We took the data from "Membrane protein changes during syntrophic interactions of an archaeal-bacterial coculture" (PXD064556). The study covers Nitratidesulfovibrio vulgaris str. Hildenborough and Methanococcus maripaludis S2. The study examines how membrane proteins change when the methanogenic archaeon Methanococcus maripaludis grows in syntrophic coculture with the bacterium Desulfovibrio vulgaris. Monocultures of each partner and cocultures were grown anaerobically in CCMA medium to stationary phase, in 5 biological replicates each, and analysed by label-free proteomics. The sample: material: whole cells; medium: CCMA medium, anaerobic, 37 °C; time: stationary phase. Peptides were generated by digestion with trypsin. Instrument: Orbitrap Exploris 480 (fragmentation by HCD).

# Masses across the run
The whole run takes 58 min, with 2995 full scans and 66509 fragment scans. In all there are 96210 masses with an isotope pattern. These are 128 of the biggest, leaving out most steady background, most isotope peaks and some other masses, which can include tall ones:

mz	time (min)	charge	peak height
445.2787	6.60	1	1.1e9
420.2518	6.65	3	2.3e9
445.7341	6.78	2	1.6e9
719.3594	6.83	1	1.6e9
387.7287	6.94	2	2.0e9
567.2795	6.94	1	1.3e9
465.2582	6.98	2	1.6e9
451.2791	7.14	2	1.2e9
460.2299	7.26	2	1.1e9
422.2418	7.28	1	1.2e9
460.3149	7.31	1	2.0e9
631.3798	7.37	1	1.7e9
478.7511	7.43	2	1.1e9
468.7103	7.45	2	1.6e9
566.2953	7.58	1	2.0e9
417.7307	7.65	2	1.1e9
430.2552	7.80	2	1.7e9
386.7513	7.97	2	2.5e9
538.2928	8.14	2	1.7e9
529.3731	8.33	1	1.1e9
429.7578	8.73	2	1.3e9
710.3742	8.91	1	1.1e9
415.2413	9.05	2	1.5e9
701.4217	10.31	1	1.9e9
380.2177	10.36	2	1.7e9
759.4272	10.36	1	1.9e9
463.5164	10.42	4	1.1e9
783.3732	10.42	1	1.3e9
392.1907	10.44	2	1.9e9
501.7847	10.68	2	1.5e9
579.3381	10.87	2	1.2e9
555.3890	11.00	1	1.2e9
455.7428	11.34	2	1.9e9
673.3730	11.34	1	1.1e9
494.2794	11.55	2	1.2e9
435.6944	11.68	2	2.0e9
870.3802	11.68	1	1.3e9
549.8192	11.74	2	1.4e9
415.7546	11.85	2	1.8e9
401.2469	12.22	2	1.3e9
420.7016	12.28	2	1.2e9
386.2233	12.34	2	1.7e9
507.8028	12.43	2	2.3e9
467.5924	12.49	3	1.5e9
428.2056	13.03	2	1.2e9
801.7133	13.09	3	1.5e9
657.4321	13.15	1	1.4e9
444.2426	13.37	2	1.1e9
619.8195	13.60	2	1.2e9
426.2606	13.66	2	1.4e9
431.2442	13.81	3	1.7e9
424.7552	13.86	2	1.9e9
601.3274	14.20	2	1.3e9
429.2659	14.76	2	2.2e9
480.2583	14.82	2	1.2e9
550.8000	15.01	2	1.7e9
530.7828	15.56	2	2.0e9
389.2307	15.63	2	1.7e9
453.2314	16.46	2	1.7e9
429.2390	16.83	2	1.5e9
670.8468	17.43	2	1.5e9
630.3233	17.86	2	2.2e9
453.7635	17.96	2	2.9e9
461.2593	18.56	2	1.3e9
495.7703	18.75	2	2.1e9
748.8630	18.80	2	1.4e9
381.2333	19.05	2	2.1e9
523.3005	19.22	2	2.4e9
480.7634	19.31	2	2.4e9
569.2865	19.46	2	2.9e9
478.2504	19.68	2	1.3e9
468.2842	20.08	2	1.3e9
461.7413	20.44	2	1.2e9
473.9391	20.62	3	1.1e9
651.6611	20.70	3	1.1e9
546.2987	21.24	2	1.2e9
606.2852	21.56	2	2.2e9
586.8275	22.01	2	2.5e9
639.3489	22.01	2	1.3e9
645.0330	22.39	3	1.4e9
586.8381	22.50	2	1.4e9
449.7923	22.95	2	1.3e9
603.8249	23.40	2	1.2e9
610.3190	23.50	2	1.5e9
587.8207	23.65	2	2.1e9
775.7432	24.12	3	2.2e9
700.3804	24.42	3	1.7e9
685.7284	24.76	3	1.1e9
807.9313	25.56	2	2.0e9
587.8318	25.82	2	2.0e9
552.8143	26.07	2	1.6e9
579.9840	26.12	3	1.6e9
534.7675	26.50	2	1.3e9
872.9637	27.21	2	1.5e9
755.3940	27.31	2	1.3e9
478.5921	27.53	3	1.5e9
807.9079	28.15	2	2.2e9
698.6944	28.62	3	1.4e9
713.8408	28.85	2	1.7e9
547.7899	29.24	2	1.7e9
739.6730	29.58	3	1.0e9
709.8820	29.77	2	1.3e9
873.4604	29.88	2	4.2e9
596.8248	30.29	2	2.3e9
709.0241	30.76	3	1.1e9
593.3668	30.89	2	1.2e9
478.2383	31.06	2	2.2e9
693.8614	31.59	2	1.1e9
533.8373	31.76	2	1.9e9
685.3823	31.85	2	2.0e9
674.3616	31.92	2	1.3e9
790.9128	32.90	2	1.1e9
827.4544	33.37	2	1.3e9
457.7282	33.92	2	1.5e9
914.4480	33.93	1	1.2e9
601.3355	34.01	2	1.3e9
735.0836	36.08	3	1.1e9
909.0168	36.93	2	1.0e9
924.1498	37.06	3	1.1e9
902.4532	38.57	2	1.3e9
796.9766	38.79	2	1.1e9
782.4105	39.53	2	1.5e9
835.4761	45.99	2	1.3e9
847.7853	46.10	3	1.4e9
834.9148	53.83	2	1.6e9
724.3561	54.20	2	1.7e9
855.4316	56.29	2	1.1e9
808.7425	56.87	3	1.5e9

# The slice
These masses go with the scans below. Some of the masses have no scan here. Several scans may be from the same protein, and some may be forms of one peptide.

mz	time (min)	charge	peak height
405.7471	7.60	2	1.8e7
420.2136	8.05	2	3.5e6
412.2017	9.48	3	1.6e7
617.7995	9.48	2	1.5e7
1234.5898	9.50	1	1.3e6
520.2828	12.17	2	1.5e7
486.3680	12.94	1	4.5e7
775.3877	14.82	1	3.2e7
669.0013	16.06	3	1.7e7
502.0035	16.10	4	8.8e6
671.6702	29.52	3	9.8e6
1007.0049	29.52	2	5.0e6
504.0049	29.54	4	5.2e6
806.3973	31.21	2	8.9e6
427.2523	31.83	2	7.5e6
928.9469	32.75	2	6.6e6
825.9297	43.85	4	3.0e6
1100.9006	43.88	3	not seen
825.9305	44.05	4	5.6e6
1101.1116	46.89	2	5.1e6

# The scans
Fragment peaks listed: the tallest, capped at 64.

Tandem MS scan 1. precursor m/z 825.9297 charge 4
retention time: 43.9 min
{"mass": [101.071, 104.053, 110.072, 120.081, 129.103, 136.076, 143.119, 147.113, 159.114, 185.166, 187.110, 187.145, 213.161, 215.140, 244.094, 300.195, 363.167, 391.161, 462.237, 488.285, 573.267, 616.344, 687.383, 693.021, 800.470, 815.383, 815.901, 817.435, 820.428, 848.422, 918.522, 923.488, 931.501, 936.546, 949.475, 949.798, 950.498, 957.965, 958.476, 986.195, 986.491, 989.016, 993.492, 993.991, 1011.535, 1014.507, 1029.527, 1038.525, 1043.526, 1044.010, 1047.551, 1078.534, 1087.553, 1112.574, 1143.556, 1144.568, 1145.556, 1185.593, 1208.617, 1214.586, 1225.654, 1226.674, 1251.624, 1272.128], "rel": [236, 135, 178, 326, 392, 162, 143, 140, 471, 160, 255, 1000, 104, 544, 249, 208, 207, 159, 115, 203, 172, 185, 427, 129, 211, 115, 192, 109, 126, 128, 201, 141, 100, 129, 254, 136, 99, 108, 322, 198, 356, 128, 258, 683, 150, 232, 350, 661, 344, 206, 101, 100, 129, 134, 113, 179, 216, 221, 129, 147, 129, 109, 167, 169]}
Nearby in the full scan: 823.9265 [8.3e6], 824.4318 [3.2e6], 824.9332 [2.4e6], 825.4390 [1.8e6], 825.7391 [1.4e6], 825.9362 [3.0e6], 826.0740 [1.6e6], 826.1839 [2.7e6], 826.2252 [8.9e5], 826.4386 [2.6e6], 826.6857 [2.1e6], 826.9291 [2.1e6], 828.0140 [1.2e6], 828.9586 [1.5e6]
What each peak is:
imm(Q): 101.071
imm(M): 104.053
imm(H): 110.072
imm(F): 120.081
y1-H2O: 129.103
imm(Y): 136.076
y1: 147.113
a2: 187.145
b2: 215.140
internal-DGA: 244.094
y5: 488.285
y6: 616.344
y7: 687.383
y8: 800.470
y9: 931.501
b9: 1011.535
y28^3+: 1029.527
y19^2+: 1038.525
b10: 1112.574
y21^2+: 1145.556
b21^2+: 1185.593
b11-NH3: 1208.617
b11: 1225.654
Peptide: TLLQGFVHDTIPEYIRDGAQDMLAQGGVQK, 90%
Source protein: SNF2-related protein (Dvul_1144, A0A0H3A9G7, Nitratidesulfovibrio vulgaris)

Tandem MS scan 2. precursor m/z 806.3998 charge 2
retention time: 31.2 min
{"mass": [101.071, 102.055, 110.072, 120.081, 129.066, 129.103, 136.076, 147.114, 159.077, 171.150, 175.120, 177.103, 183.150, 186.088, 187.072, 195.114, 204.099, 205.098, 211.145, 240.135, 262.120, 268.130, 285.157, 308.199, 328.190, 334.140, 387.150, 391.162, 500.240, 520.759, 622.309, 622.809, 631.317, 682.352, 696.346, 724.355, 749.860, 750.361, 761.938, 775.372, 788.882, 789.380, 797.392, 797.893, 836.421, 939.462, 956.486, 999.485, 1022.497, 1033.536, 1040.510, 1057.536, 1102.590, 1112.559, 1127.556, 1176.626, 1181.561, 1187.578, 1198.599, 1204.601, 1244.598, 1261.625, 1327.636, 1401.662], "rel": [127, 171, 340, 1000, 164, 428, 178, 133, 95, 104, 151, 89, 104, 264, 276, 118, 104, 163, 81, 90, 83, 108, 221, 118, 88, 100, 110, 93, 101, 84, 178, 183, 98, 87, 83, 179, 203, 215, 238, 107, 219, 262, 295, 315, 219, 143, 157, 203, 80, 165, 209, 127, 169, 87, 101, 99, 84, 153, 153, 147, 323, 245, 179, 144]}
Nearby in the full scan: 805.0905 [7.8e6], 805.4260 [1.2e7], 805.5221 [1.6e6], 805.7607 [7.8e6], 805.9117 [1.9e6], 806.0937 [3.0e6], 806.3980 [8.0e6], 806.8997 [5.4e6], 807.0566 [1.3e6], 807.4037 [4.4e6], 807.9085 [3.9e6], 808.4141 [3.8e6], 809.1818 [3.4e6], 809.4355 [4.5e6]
What each peak is:
imm(Q): 101.071
imm(E): 102.055
imm(F): 120.081
y1-H2O: 129.103
imm(Y): 136.076
y1: 147.114
a2: 183.150
b2: 211.145
internal-PSSD: 387.150
b5: 500.240
y13^2+: 749.860
y13^2+ isotope: 750.361
prec-H2O^2+: 797.392
prec-NH3^2+: 797.893
y7: 836.421
y8: 999.485
y9: 1112.559
y12: 1401.662
Peptide: LPSSDLYGQEDFLK, 90%
Source protein: SNF2-related protein (Dvul_1144, A0A0H3A9G7, Nitratidesulfovibrio vulgaris)

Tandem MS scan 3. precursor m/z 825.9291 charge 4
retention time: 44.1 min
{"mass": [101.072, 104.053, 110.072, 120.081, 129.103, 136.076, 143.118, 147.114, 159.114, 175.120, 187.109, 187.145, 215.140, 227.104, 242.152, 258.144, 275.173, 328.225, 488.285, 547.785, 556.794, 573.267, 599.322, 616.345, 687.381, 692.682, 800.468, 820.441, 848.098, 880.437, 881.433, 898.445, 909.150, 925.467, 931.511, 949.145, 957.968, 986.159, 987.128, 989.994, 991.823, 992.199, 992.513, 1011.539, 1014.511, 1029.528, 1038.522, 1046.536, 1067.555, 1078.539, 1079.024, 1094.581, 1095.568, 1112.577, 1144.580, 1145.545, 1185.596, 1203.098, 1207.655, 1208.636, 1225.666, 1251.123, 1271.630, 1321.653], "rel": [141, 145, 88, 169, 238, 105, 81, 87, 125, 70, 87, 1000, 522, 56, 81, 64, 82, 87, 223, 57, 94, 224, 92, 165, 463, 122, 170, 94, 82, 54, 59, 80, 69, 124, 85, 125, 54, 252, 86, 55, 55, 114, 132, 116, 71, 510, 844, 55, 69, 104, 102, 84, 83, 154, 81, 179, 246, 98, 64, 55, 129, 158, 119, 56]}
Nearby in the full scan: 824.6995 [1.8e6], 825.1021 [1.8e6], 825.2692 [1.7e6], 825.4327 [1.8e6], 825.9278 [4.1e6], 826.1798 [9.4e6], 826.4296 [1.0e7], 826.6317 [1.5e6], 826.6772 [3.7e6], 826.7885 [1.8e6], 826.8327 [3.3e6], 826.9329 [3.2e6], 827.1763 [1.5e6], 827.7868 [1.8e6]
The same precursor as scan 1 and at about the same time. Recurring here: scan 1's y1, y5, y6, y7, y8, y9, y19^2+ and y28^3+.
What each peak is:
imm(Q): 101.072
imm(M): 104.053
imm(H): 110.072
imm(F): 120.081
y1-H2O: 129.103
imm(Y): 136.076
y1: 147.114
a2: 187.145
b2: 215.140
internal-PE: 227.104
internal-LQ: 242.152
y2-NH3: 258.144
y2: 275.173
b3: 328.225
y5: 488.285
b10-H2O^2+: 547.785
b10^2+: 556.794
y6-NH3: 599.322
y6: 616.345
y7: 687.381
y19^3+: 692.682
y8: 800.468
y23^3+: 848.098
y17^2+: 925.467
y9: 931.511
y26^3+: 949.145
y18^2+: 989.994
y27^3+: 991.823
b9: 1011.539
y28^3+: 1029.528
y19^2+: 1038.522
y10: 1046.536
b10-H2O: 1094.581
b10: 1112.577
b21^2+: 1185.596
y22^2+: 1203.098
b11-H2O: 1207.655
b11-NH3: 1208.636
b11: 1225.666
b22^2+: 1251.123
y23^2+: 1271.630
Peptide: TLLQGFVHDTIPEYIRDGAQDMLAQGGVQK, 99%
Source protein: SNF2-related protein (Dvul_1144, A0A0H3A9G7, Nitratidesulfovibrio vulgaris)

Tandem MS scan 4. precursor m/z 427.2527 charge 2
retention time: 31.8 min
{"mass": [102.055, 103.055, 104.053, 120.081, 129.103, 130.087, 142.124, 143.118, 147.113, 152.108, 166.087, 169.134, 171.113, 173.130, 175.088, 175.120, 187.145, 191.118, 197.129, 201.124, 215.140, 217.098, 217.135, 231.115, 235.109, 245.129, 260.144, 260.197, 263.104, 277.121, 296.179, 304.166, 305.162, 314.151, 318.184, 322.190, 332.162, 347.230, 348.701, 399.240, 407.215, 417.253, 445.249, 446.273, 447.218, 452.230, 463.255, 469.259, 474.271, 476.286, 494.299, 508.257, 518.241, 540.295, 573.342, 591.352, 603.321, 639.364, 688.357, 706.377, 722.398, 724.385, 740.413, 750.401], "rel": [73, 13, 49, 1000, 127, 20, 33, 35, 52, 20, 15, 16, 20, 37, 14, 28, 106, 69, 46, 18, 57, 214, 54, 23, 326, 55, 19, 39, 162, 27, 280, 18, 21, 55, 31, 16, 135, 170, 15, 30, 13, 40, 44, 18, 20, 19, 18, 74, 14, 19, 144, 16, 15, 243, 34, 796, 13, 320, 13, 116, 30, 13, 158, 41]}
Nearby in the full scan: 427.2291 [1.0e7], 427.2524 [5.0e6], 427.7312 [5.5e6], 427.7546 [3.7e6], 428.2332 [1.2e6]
What each peak is:
imm(F): 120.081
y1: 175.120
a2: 187.145
b2-H2O: 197.129
b2: 215.140
y2-NH3: 305.162
internal-VAF: 318.184
y2: 322.190
y3-NH3: 452.230
y3: 469.259
y4: 540.295
y5: 639.364
y6-H2O: 722.398
y6: 740.413
Peptide: LTVAFFR, 99%
Source protein: SNF2-related protein (Dvul_1144, A0A0H3A9G7, Nitratidesulfovibrio vulgaris)
Probable second peptide in the scan: FDPFSLK, charge 2, m/z 427.23; its peaks: y1 147.113, y2 260.197, b2 263.104, y3 347.230, y4 494.299, y5 591.352, y6 706.377

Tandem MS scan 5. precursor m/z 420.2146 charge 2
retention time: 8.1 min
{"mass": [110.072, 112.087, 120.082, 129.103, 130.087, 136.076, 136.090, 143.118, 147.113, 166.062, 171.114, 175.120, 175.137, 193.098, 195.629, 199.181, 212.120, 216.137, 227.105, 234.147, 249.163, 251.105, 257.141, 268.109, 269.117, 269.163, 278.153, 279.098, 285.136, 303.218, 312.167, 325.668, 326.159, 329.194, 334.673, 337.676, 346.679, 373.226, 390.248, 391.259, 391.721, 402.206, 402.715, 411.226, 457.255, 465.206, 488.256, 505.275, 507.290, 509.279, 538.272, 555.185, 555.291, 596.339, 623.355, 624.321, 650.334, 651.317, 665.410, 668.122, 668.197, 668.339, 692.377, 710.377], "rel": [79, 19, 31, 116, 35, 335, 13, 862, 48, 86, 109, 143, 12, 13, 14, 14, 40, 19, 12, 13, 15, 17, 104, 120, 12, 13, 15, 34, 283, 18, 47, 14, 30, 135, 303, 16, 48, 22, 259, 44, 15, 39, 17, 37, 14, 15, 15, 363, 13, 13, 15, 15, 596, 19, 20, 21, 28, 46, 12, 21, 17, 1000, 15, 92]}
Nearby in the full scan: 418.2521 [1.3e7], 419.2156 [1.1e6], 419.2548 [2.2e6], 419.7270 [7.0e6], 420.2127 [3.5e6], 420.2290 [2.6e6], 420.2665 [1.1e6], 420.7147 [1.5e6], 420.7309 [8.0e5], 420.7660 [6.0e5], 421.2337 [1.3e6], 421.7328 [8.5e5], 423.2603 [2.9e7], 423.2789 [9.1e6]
What each peak is:
imm(H): 110.072
imm(R-NH3): 112.087
imm(F): 120.082
y1: 175.120
a2: 257.141
y5^2+: 278.153
b2: 285.136
y3-NH3: 312.167
y3: 329.194
y6-H2O^2+: 337.676
y6^2+: 346.679
y5: 555.291
Peptide: FHPEPGR, 90%
Source protein: SNF2-related protein (Dvul_1144, A0A0H3A9G7, Nitratidesulfovibrio vulgaris)

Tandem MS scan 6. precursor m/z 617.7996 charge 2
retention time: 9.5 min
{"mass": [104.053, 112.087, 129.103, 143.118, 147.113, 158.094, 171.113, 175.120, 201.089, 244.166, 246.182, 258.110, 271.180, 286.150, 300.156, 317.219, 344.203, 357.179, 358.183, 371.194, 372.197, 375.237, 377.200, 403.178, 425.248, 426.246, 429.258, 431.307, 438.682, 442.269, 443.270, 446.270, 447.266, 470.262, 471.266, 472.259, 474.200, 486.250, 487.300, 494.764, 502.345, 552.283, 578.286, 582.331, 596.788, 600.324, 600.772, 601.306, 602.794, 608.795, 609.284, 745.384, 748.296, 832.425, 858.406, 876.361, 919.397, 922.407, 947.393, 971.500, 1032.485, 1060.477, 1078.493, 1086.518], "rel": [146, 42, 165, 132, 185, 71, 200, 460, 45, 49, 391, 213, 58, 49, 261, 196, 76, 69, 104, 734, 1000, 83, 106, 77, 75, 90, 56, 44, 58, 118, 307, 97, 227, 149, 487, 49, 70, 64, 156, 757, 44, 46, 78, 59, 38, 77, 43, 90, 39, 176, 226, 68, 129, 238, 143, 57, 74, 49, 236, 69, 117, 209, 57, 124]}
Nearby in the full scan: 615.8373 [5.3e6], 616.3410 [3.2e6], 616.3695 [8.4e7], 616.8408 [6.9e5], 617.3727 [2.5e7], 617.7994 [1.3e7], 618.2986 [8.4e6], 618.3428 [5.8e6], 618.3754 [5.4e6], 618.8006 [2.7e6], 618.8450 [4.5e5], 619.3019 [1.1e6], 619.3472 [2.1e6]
What each peak is:
imm(M): 104.053
imm(R-NH3): 112.087
y1-NH3: 158.094
y1: 175.120
y2-NH3: 271.180
b3: 403.178
b7^2+: 438.682
b8^2+: 474.200
y8-NH3^2+: 486.250
y4: 487.300
y8^2+: 494.764
y9^2+: 552.283
prec-H2O^2+: 608.795
prec-NH3^2+: 609.284
y6: 745.384
b6: 748.296
y7: 832.425
b7: 876.361
a8: 919.397
b8: 947.393
y8-NH3: 971.500
a9: 1032.485
b9: 1060.477
y9-NH3: 1086.518
Peptide: MDRSEEQAIR, 99%
Source protein: SNF2-related protein (Dvul_1144, A0A0H3A9G7, Nitratidesulfovibrio vulgaris)

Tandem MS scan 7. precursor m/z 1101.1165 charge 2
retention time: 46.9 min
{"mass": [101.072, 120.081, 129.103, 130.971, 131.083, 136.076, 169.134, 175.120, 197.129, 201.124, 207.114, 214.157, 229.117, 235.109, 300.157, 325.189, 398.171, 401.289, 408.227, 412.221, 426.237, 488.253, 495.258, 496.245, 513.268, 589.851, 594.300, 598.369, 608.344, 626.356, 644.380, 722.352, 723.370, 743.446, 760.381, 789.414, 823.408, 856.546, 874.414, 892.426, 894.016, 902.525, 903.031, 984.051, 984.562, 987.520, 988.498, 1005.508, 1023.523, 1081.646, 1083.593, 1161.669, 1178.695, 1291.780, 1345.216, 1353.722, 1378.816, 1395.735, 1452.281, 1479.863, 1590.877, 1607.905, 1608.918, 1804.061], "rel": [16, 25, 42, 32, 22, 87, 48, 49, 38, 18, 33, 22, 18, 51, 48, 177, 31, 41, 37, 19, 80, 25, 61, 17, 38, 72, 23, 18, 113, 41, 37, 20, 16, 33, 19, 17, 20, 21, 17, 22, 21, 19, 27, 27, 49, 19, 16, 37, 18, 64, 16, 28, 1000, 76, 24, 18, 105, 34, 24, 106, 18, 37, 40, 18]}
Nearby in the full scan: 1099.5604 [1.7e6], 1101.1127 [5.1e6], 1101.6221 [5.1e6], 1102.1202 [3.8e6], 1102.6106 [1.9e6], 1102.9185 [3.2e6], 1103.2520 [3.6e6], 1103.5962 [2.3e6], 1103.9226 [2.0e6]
What each peak is:
imm(Q): 101.072
imm(F): 120.081
imm(Y): 136.076
internal-PV-CO: 169.134
y1: 175.120
internal-PV: 197.129
internal-SL: 201.124
a2: 207.114
internal-DL: 229.117
b2: 235.109
internal-PVQ: 325.189
b3: 398.171
y3: 401.289
internal-PVQT: 426.237
internal-YPVQ: 488.253
internal-PVQTS: 513.268
y10^2+: 589.851
b5: 594.300
y5-H2O: 626.356
y5: 644.380
b6: 722.352
y6: 743.446
b7: 823.408
b8-H2O: 892.426
y16-NH3^2+: 894.016
y16^2+: 902.525
y16^2+ isotope: 903.031
y17^2+: 984.051
b9-H2O: 1005.508
b9: 1023.523
y9: 1081.646
y10-NH3: 1161.669
y10: 1178.695
y11: 1291.780
y12: 1378.816
y13: 1479.863
y14-NH3: 1590.877
y14: 1607.905
y14 isotope: 1608.918
y16: 1804.061
Peptide: SFYPVQTSLPPQLVQDLIR, 90%
Source protein: SNF2-related protein (Dvul_1144, A0A0H3A9G7, Nitratidesulfovibrio vulgaris)

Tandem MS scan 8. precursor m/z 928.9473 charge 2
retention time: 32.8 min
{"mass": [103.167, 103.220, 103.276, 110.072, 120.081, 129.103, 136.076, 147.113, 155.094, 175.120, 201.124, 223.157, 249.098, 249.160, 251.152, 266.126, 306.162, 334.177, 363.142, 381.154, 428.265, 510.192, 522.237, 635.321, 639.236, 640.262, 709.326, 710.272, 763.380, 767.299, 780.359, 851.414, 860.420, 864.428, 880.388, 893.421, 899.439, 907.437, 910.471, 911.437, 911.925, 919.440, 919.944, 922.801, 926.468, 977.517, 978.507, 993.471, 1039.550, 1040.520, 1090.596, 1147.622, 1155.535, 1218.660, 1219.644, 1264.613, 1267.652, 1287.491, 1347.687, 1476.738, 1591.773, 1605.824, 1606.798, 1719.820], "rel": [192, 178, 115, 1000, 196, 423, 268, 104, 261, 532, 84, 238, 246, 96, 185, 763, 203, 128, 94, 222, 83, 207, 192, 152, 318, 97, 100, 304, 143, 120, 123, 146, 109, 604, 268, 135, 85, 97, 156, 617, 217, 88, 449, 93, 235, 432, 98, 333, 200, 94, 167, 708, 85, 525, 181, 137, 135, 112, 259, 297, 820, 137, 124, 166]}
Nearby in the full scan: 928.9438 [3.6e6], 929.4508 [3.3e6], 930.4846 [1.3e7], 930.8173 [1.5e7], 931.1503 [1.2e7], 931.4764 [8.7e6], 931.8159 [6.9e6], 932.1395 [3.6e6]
What each peak is:
imm(H): 110.072
y1: 175.120
internal-LS: 201.124
b2-NH3: 249.098
b2: 266.126
y2: 306.162
b3-H2O: 363.142
b3: 381.154
b4: 510.192
y4: 522.237
y5: 635.321
b5: 639.236
b6: 710.272
y6: 763.380
b7: 767.299
y15-H2O^2+: 851.414
y15^2+: 860.420
y7: 864.428
b8: 880.388
prec-H2O^2+: 919.944
y8: 977.517
b9: 993.471
y9: 1090.596
y10: 1147.622
y11: 1218.660
y12: 1347.687
y13: 1476.738
y14: 1591.773
y15: 1719.820
Peptide: HQDEEAGLITQLSEMR, 99%
Source protein: SNF2-related protein (Dvul_1144, A0A0H3A9G7, Nitratidesulfovibrio vulgaris)
Probable second peptide in the scan: LYGAGQDLLSTSFSGNVK, charge 2, m/z 928.98; its peaks: y1 147.113, b3 334.177, y9 926.468, y10 1039.550, y12 1267.652

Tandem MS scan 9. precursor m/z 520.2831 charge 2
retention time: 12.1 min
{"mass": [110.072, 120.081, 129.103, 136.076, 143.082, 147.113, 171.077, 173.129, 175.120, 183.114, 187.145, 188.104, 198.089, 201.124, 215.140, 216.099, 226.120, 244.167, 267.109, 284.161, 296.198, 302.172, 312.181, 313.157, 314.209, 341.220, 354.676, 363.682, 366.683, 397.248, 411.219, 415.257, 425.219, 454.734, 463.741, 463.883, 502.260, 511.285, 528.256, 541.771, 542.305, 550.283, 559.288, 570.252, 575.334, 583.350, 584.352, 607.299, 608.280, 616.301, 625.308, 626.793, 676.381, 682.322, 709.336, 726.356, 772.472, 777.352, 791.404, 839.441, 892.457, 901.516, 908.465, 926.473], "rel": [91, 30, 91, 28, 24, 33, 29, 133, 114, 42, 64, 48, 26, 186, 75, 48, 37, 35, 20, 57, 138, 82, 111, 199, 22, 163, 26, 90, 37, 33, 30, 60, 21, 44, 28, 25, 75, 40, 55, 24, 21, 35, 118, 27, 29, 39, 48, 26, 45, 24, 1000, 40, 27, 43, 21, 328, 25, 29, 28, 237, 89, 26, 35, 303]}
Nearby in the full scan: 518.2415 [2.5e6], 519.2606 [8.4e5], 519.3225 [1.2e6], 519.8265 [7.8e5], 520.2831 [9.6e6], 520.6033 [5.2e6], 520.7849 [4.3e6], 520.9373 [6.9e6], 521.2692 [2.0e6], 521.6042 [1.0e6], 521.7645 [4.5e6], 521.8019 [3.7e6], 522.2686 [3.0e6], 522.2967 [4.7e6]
What each peak is:
imm(H): 110.072
a2: 173.129
y1: 175.120
b2-H2O: 183.114
internal-LT-CO: 187.145
b2: 201.124
internal-LT: 215.140
internal-EH: 267.109
internal-SLT-H2O: 284.161
b3-H2O: 296.198
internal-SLT: 302.172
y2: 312.181
y5^2+: 313.157
b3: 314.209
y6-H2O^2+: 354.676
y6^2+: 363.682
b4-H2O: 397.248
y7-H2O^2+: 411.219
b4: 415.257
y8-H2O^2+: 454.734
y8^2+: 463.741
y4: 528.256
y5-H2O: 607.299
y5-NH3: 608.280
y5: 625.308
y6-NH3: 709.336
y6: 726.356
y7: 839.441
y8-H2O: 908.465
y8: 926.473
Peptide: ISLTPSEHR, 99%
Source protein: SNF2-related protein (Dvul_1144, A0A0H3A9G7, Nitratidesulfovibrio vulgaris)
Probable second peptide in the scan: NTINPQTDTPHPPK, charge 3, m/z 520.60; its peaks: y1 147.113, b2 216.099, y2 244.167, y3 341.220, y5 575.334, y6 676.381, y7 791.404, y8 892.457

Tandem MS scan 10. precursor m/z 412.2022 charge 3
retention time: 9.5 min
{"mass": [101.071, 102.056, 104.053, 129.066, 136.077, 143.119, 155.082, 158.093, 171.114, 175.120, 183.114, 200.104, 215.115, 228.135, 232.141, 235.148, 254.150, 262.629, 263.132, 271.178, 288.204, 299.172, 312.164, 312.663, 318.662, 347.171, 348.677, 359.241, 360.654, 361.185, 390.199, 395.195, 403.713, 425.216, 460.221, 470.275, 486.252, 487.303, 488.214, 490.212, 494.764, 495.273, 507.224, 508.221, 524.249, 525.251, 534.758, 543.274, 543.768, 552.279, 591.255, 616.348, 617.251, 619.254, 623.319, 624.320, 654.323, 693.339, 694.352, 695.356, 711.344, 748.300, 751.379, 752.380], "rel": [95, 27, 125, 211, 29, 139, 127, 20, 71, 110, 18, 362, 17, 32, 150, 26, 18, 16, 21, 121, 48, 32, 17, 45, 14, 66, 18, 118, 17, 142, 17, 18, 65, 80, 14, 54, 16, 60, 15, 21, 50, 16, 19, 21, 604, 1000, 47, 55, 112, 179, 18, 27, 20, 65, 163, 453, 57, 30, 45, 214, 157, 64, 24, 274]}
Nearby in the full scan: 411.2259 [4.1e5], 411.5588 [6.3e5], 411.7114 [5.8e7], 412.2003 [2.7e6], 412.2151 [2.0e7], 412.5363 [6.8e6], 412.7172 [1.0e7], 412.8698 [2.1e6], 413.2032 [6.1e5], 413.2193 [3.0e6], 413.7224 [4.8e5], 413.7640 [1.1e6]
Same neutral mass as scan 6, at another charge and at about the same time. Shared peaks include that scan's b6, y1, y4, y8^2+ and y9^2+.
What each peak is:
imm(Q): 101.071
imm(E): 102.056
imm(M): 104.053
y1-NH3: 158.093
y1: 175.120
y2-NH3: 271.178
y2: 288.204
y3: 359.241
y4-NH3: 470.275
y8-NH3^2+: 486.252
y4: 487.303
b4: 490.212
y8^2+: 494.764
y9-H2O^2+: 543.274
y9-NH3^2+: 543.768
y9^2+: 552.279
a5: 591.255
y5: 616.348
b5: 619.254
b6: 748.300
Peptide: MDRSEEQAIR, 99%
Source protein: SNF2-related protein (Dvul_1144, A0A0H3A9G7, Nitratidesulfovibrio vulgaris)
Probable second peptide in the scan: AGAVYEGR, charge 2, m/z 411.71; its peaks: b2 129.066, b3 200.104, y2 232.141, b4 299.172, y3 361.185, y4 524.249, y5 623.319, y6 694.352, y7 751.379

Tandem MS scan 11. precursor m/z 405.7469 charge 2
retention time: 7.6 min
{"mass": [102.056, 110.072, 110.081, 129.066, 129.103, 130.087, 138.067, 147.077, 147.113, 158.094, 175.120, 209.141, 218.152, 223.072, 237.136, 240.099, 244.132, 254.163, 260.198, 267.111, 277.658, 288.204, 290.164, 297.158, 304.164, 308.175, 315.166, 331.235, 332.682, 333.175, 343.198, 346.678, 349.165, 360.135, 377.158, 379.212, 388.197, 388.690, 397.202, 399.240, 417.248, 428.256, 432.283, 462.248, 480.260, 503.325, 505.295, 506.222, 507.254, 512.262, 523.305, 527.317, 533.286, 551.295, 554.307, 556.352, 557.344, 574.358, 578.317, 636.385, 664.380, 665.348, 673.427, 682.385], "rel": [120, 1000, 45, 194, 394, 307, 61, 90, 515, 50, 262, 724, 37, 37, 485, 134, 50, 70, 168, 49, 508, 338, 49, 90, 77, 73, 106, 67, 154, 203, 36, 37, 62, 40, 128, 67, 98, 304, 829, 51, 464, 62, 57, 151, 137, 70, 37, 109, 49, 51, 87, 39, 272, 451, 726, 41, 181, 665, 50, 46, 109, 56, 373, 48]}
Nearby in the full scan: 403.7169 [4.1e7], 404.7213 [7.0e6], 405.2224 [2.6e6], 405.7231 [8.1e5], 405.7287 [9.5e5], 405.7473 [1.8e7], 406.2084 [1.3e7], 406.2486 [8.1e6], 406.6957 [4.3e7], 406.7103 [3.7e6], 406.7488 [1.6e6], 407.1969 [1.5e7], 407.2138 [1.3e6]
What each peak is:
imm(H): 110.072
y1-H2O: 129.103
y1-NH3: 130.087
y1: 147.113
a2: 209.141
b2: 237.136
internal-AAT: 244.132
y2: 260.198
b3-H2O: 290.164
b3: 308.175
internal-AATA: 315.166
y3: 331.235
internal-VAAT: 343.198
b4: 379.212
y4: 432.283
b5-H2O: 462.248
b5: 480.260
y5: 503.325
a6: 523.305
b6-H2O: 533.286
b6: 551.295
y6-H2O: 556.352
y6: 574.358
a7: 636.385
b7: 664.380
y7: 673.427
Peptide: HVAATALK, 99%
Source protein: SNF2-related protein (Dvul_1144, A0A0H3A9G7, Nitratidesulfovibrio vulgaris)

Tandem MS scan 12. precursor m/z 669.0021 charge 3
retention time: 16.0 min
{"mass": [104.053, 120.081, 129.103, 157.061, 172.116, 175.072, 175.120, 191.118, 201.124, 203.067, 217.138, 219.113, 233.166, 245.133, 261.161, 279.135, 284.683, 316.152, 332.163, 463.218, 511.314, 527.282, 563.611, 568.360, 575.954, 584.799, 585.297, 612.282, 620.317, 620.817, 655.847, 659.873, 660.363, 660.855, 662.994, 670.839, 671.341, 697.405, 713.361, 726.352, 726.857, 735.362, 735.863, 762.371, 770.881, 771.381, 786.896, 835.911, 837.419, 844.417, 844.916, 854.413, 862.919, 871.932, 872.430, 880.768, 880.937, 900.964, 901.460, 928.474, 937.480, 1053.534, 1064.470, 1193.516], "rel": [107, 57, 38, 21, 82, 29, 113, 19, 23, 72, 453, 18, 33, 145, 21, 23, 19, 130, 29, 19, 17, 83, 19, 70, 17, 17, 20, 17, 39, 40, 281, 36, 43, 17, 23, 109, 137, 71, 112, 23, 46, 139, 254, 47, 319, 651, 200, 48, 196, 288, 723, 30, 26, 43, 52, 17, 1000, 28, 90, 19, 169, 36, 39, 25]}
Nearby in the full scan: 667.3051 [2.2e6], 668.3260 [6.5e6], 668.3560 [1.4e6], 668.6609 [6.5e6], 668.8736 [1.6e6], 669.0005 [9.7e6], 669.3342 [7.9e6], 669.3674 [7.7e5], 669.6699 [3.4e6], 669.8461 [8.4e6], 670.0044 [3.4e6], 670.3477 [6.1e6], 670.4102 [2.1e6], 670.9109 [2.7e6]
What each peak is:
imm(M): 104.053
imm(F): 120.081
internal-SD-CO: 175.072
y1: 175.120
internal-LS: 201.124
internal-SD: 203.067
a2: 217.138
b2: 245.133
y5^2+: 284.683
b3: 332.163
y5: 568.360
y12^2+: 655.847
prec-H2O^3+: 662.994
y6: 697.405
y13^2+: 713.361
y14^2+: 786.896
y15^2+: 837.419
y16-H2O^2+: 871.932
y16-NH3^2+: 872.430
y16^2+: 880.937
y17-H2O^2+: 928.474
y17^2+: 937.480
y10: 1053.534
Peptide: MLSTFDTRPGSDEPAKPR, 99%
Source protein: SNF2-related protein (Dvul_1144, A0A0H3A9G7, Nitratidesulfovibrio vulgaris)

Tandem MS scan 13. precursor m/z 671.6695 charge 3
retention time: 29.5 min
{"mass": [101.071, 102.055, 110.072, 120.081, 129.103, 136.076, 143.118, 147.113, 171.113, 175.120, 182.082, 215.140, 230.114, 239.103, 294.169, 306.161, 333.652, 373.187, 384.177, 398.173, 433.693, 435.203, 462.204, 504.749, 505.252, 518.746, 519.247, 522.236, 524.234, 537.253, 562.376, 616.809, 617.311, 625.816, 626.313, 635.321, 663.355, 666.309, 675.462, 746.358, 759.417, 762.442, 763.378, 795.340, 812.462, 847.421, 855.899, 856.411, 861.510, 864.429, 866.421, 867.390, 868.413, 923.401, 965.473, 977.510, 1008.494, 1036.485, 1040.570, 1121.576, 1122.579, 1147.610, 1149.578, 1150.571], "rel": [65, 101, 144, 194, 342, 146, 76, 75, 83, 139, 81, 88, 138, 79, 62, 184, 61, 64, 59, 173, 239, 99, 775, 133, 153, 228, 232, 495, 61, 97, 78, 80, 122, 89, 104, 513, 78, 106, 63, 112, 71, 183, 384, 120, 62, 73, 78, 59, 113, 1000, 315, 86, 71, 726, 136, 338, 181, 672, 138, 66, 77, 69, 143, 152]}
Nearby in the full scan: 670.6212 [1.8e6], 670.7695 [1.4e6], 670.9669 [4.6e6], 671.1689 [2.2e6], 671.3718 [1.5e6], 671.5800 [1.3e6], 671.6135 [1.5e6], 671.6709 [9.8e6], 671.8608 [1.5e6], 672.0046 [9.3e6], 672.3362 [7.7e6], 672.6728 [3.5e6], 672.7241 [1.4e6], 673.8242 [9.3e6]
Against scan 8, the neutral mass is about 156.11 Da heavier. The peaks in common include that scan's y1, y2, y4, y5, y6, y7, y8 and y10. Moved by the same mass: that scan's b3 to 537.253 (b4 here), b5 to 795.340 (b6 here), b7 to 923.401 (b8 here), b8 to 1036.485 (b9 here), b9 to 1149.578 (b10 here).
What each peak is:
imm(Q): 101.071
imm(E): 102.055
imm(H): 110.072
internal-GL-CO: 143.118
internal-GL: 171.113
y1: 175.120
internal-IT: 215.140
internal-TQ: 230.114
b2: 294.169
y2: 306.161
b5^2+: 333.652
y6-H2O^2+: 373.187
b6^2+: 398.173
b7^2+: 433.693
y3: 435.203
b8^2+: 462.204
b9^2+: 518.746
b4-H2O: 519.247
y4: 522.236
b4: 537.253
b11-H2O^2+: 616.809
y5-H2O: 617.311
b11^2+: 625.816
b11^2+ isotope: 626.313
y5: 635.321
y6-NH3: 746.358
y6: 763.378
b6: 795.340
y7: 864.429
b8: 923.401
y8: 977.510
a9: 1008.494
b9: 1036.485
a10: 1121.576
a10 isotope: 1122.579
y10: 1147.610
b10: 1149.578
b10 isotope: 1150.571
Peptide: RHQDEEAGLITQLSEMR, 99%
Source protein: SNF2-related protein (Dvul_1144, A0A0H3A9G7, Nitratidesulfovibrio vulgaris)

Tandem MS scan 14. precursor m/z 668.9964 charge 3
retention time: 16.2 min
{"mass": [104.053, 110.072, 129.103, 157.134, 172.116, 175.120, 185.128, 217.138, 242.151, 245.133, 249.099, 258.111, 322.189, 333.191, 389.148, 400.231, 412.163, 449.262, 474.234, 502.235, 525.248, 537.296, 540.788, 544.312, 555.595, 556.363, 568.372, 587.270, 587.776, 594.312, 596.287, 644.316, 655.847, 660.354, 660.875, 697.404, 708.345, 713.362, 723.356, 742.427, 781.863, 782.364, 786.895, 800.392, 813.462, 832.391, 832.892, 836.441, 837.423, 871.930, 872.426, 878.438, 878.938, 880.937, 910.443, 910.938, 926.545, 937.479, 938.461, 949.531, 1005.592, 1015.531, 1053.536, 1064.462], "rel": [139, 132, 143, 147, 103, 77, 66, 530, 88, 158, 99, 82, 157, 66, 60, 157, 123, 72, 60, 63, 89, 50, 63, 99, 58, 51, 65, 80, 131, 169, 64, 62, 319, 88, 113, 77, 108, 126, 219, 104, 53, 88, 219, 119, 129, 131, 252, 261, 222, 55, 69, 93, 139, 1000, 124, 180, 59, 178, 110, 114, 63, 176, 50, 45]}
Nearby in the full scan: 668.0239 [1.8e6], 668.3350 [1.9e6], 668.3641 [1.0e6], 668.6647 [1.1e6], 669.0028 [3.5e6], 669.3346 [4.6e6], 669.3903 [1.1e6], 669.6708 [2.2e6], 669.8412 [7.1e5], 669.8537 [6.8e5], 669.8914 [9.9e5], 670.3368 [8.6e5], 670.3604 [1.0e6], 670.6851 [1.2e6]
The same precursor as scan 12 and at about the same time. The peaks in common include that scan's y6, y10, y12^2+, y13^2+, y14^2+, y15^2+, y16^2+ and y17^2+.
What each peak is:
imm(M): 104.053
y1: 175.120
a2: 217.138
b2: 245.133
y12^2+: 655.847
y6: 697.404
y13^2+: 713.362
y14^2+: 786.895
y15^2+: 837.423
y16-H2O^2+: 871.930
y16-NH3^2+: 872.426
y16^2+: 880.937
y17^2+: 937.479
y10: 1053.536
Peptide: MLSTFDTRPGSDEPAKPR, 90%
Source protein: SNF2-related protein (Dvul_1144, A0A0H3A9G7, Nitratidesulfovibrio vulgaris)

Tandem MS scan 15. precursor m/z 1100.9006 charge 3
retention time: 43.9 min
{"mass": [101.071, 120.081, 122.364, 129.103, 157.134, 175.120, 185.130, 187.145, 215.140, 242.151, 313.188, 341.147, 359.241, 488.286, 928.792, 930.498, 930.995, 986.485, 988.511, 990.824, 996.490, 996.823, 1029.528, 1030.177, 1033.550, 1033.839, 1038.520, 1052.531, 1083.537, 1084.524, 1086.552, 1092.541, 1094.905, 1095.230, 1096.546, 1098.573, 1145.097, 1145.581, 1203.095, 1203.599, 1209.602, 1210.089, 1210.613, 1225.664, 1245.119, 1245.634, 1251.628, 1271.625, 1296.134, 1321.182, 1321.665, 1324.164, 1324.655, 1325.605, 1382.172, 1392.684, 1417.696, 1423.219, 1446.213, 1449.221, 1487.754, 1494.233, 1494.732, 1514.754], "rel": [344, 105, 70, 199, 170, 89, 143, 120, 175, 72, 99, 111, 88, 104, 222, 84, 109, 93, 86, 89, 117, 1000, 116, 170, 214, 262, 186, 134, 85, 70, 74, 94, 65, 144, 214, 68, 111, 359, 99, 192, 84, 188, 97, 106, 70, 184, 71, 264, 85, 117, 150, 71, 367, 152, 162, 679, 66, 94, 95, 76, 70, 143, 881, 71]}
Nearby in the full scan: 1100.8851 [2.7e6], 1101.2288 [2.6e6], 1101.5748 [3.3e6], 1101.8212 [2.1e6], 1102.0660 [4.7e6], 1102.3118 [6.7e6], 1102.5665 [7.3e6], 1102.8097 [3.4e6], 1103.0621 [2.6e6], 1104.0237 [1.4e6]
Same neutral mass as scan 3, at another charge and at about the same time. Recurring here: that scan's b2, b11, y5, y19^2+, y22^2+ and y23^2+.
What each peak is:
imm(Q): 101.071
imm(F): 120.081
y1-H2O: 129.103
a2: 187.145
b2: 215.140
internal-LAQ: 313.188
y5: 488.286
y19-H2O^2+: 1029.528
y19^2+: 1038.520
y20-NH3^2+: 1086.552
prec-H2O^3+: 1094.905
prec-NH3^3+: 1095.230
y21^2+: 1145.581
y22^2+: 1203.095
y22^2+ isotope: 1203.599
b11: 1225.664
y12: 1245.634
y23^2+: 1271.625
y24^2+: 1321.182
y14: 1417.696
y26^2+: 1423.219
Peptide: TLLQGFVHDTIPEYIRDGAQDMLAQGGVQK, 90%
Source protein: SNF2-related protein (Dvul_1144, A0A0H3A9G7, Nitratidesulfovibrio vulgaris)

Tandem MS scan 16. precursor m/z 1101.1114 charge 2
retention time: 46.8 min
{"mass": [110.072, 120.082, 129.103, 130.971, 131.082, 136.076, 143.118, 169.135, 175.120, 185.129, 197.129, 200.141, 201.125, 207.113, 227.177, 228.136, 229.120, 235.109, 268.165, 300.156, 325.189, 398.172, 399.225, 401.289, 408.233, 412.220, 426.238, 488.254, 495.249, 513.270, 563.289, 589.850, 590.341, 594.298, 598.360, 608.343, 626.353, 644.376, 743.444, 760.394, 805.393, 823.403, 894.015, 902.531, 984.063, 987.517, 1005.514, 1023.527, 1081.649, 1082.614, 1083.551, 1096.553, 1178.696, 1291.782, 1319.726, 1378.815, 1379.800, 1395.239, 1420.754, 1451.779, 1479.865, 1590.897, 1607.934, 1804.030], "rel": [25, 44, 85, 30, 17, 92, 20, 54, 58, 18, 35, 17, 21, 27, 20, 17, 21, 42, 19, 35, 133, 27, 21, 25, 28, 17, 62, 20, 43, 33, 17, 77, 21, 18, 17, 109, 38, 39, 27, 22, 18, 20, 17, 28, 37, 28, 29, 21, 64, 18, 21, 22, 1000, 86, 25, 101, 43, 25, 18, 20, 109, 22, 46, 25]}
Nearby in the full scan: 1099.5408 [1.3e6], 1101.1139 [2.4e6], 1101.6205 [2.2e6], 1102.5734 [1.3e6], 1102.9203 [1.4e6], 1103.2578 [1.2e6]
Same precursor as scan 7 and at about the same time. Shared peaks include that scan's y10^2+, y11, y12, y13, y14, y16, y16^2+ and y17^2+.
What each peak is:
imm(F): 120.082
imm(Y): 136.076
internal-PV-CO: 169.135
y1: 175.120
internal-PV: 197.129
internal-VQ-CO: 200.141
internal-SL: 201.125
a2: 207.113
internal-LI: 227.177
internal-VQ: 228.136
internal-DL: 229.120
b2: 235.109
internal-PVQ: 325.189
b3: 398.172
internal-TSLP: 399.225
y3: 401.289
internal-PVQT: 426.238
internal-YPVQ: 488.254
internal-PVQTS: 513.270
y10^2+: 589.850
b5: 594.298
internal-PVQTSL: 626.353
y5: 644.376
y6: 743.444
b7-H2O: 805.393
b7: 823.403
y16-NH3^2+: 894.015
y16^2+: 902.531
y17^2+: 984.063
b9-H2O: 1005.514
b9: 1023.527
y9: 1081.649
y10: 1178.696
y11: 1291.782
y12: 1378.815
y13: 1479.865
y14-NH3: 1590.897
y14: 1607.934
y16: 1804.030
Peptide: SFYPVQTSLPPQLVQDLIR, 99%
Source protein: SNF2-related protein (Dvul_1144, A0A0H3A9G7, Nitratidesulfovibrio vulgaris)

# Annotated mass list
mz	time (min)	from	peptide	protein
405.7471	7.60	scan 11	HVAATALK	SNF2-related protein (A0A0H3A9G7)
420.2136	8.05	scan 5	FHPEPGR	SNF2-related protein (A0A0H3A9G7)
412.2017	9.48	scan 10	MDRSEEQAIR	SNF2-related protein (A0A0H3A9G7)
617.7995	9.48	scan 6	MDRSEEQAIR	SNF2-related protein (A0A0H3A9G7)
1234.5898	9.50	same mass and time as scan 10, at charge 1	MDRSEEQAIR	SNF2-related protein (A0A0H3A9G7)
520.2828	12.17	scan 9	ISLTPSEHR	SNF2-related protein (A0A0H3A9G7)
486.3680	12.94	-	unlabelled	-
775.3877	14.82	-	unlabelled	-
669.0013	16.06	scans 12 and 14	MLSTFDTRPGSDEPAKPR	SNF2-related protein (A0A0H3A9G7)
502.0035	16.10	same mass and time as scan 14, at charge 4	MLSTFDTRPGSDEPAKPR	SNF2-related protein (A0A0H3A9G7)
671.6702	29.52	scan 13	RHQDEEAGLITQLSEMR	SNF2-related protein (A0A0H3A9G7)
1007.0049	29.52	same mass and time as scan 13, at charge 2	RHQDEEAGLITQLSEMR	SNF2-related protein (A0A0H3A9G7)
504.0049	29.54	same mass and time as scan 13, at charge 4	RHQDEEAGLITQLSEMR	SNF2-related protein (A0A0H3A9G7)
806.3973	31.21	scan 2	LPSSDLYGQEDFLK	SNF2-related protein (A0A0H3A9G7)
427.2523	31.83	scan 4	LTVAFFR	SNF2-related protein (A0A0H3A9G7)
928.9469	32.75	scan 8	HQDEEAGLITQLSEMR	SNF2-related protein (A0A0H3A9G7)
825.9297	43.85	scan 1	TLLQGFVHDTIPEYIRDGAQDMLAQGGVQK	SNF2-related protein (A0A0H3A9G7)
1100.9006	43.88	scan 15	TLLQGFVHDTIPEYIRDGAQDMLAQGGVQK	SNF2-related protein (A0A0H3A9G7)
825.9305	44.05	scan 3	TLLQGFVHDTIPEYIRDGAQDMLAQGGVQK	SNF2-related protein (A0A0H3A9G7)
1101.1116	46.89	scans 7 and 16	SFYPVQTSLPPQLVQDLIR	SNF2-related protein (A0A0H3A9G7)

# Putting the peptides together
- Scans 1, 2, 3, 4, 5, 6, 7, 8, 9, 10, 11, 12, 13, 14, 15 and 16: 11 peptides of SNF2-related protein (Dvul_1144, A0A0H3A9G7, Nitratidesulfovibrio vulgaris). These scans cover residues 1-40, 68-76, 93-118, 146-159, 297-315, 336-349 and 413-429 of its 1071 residues.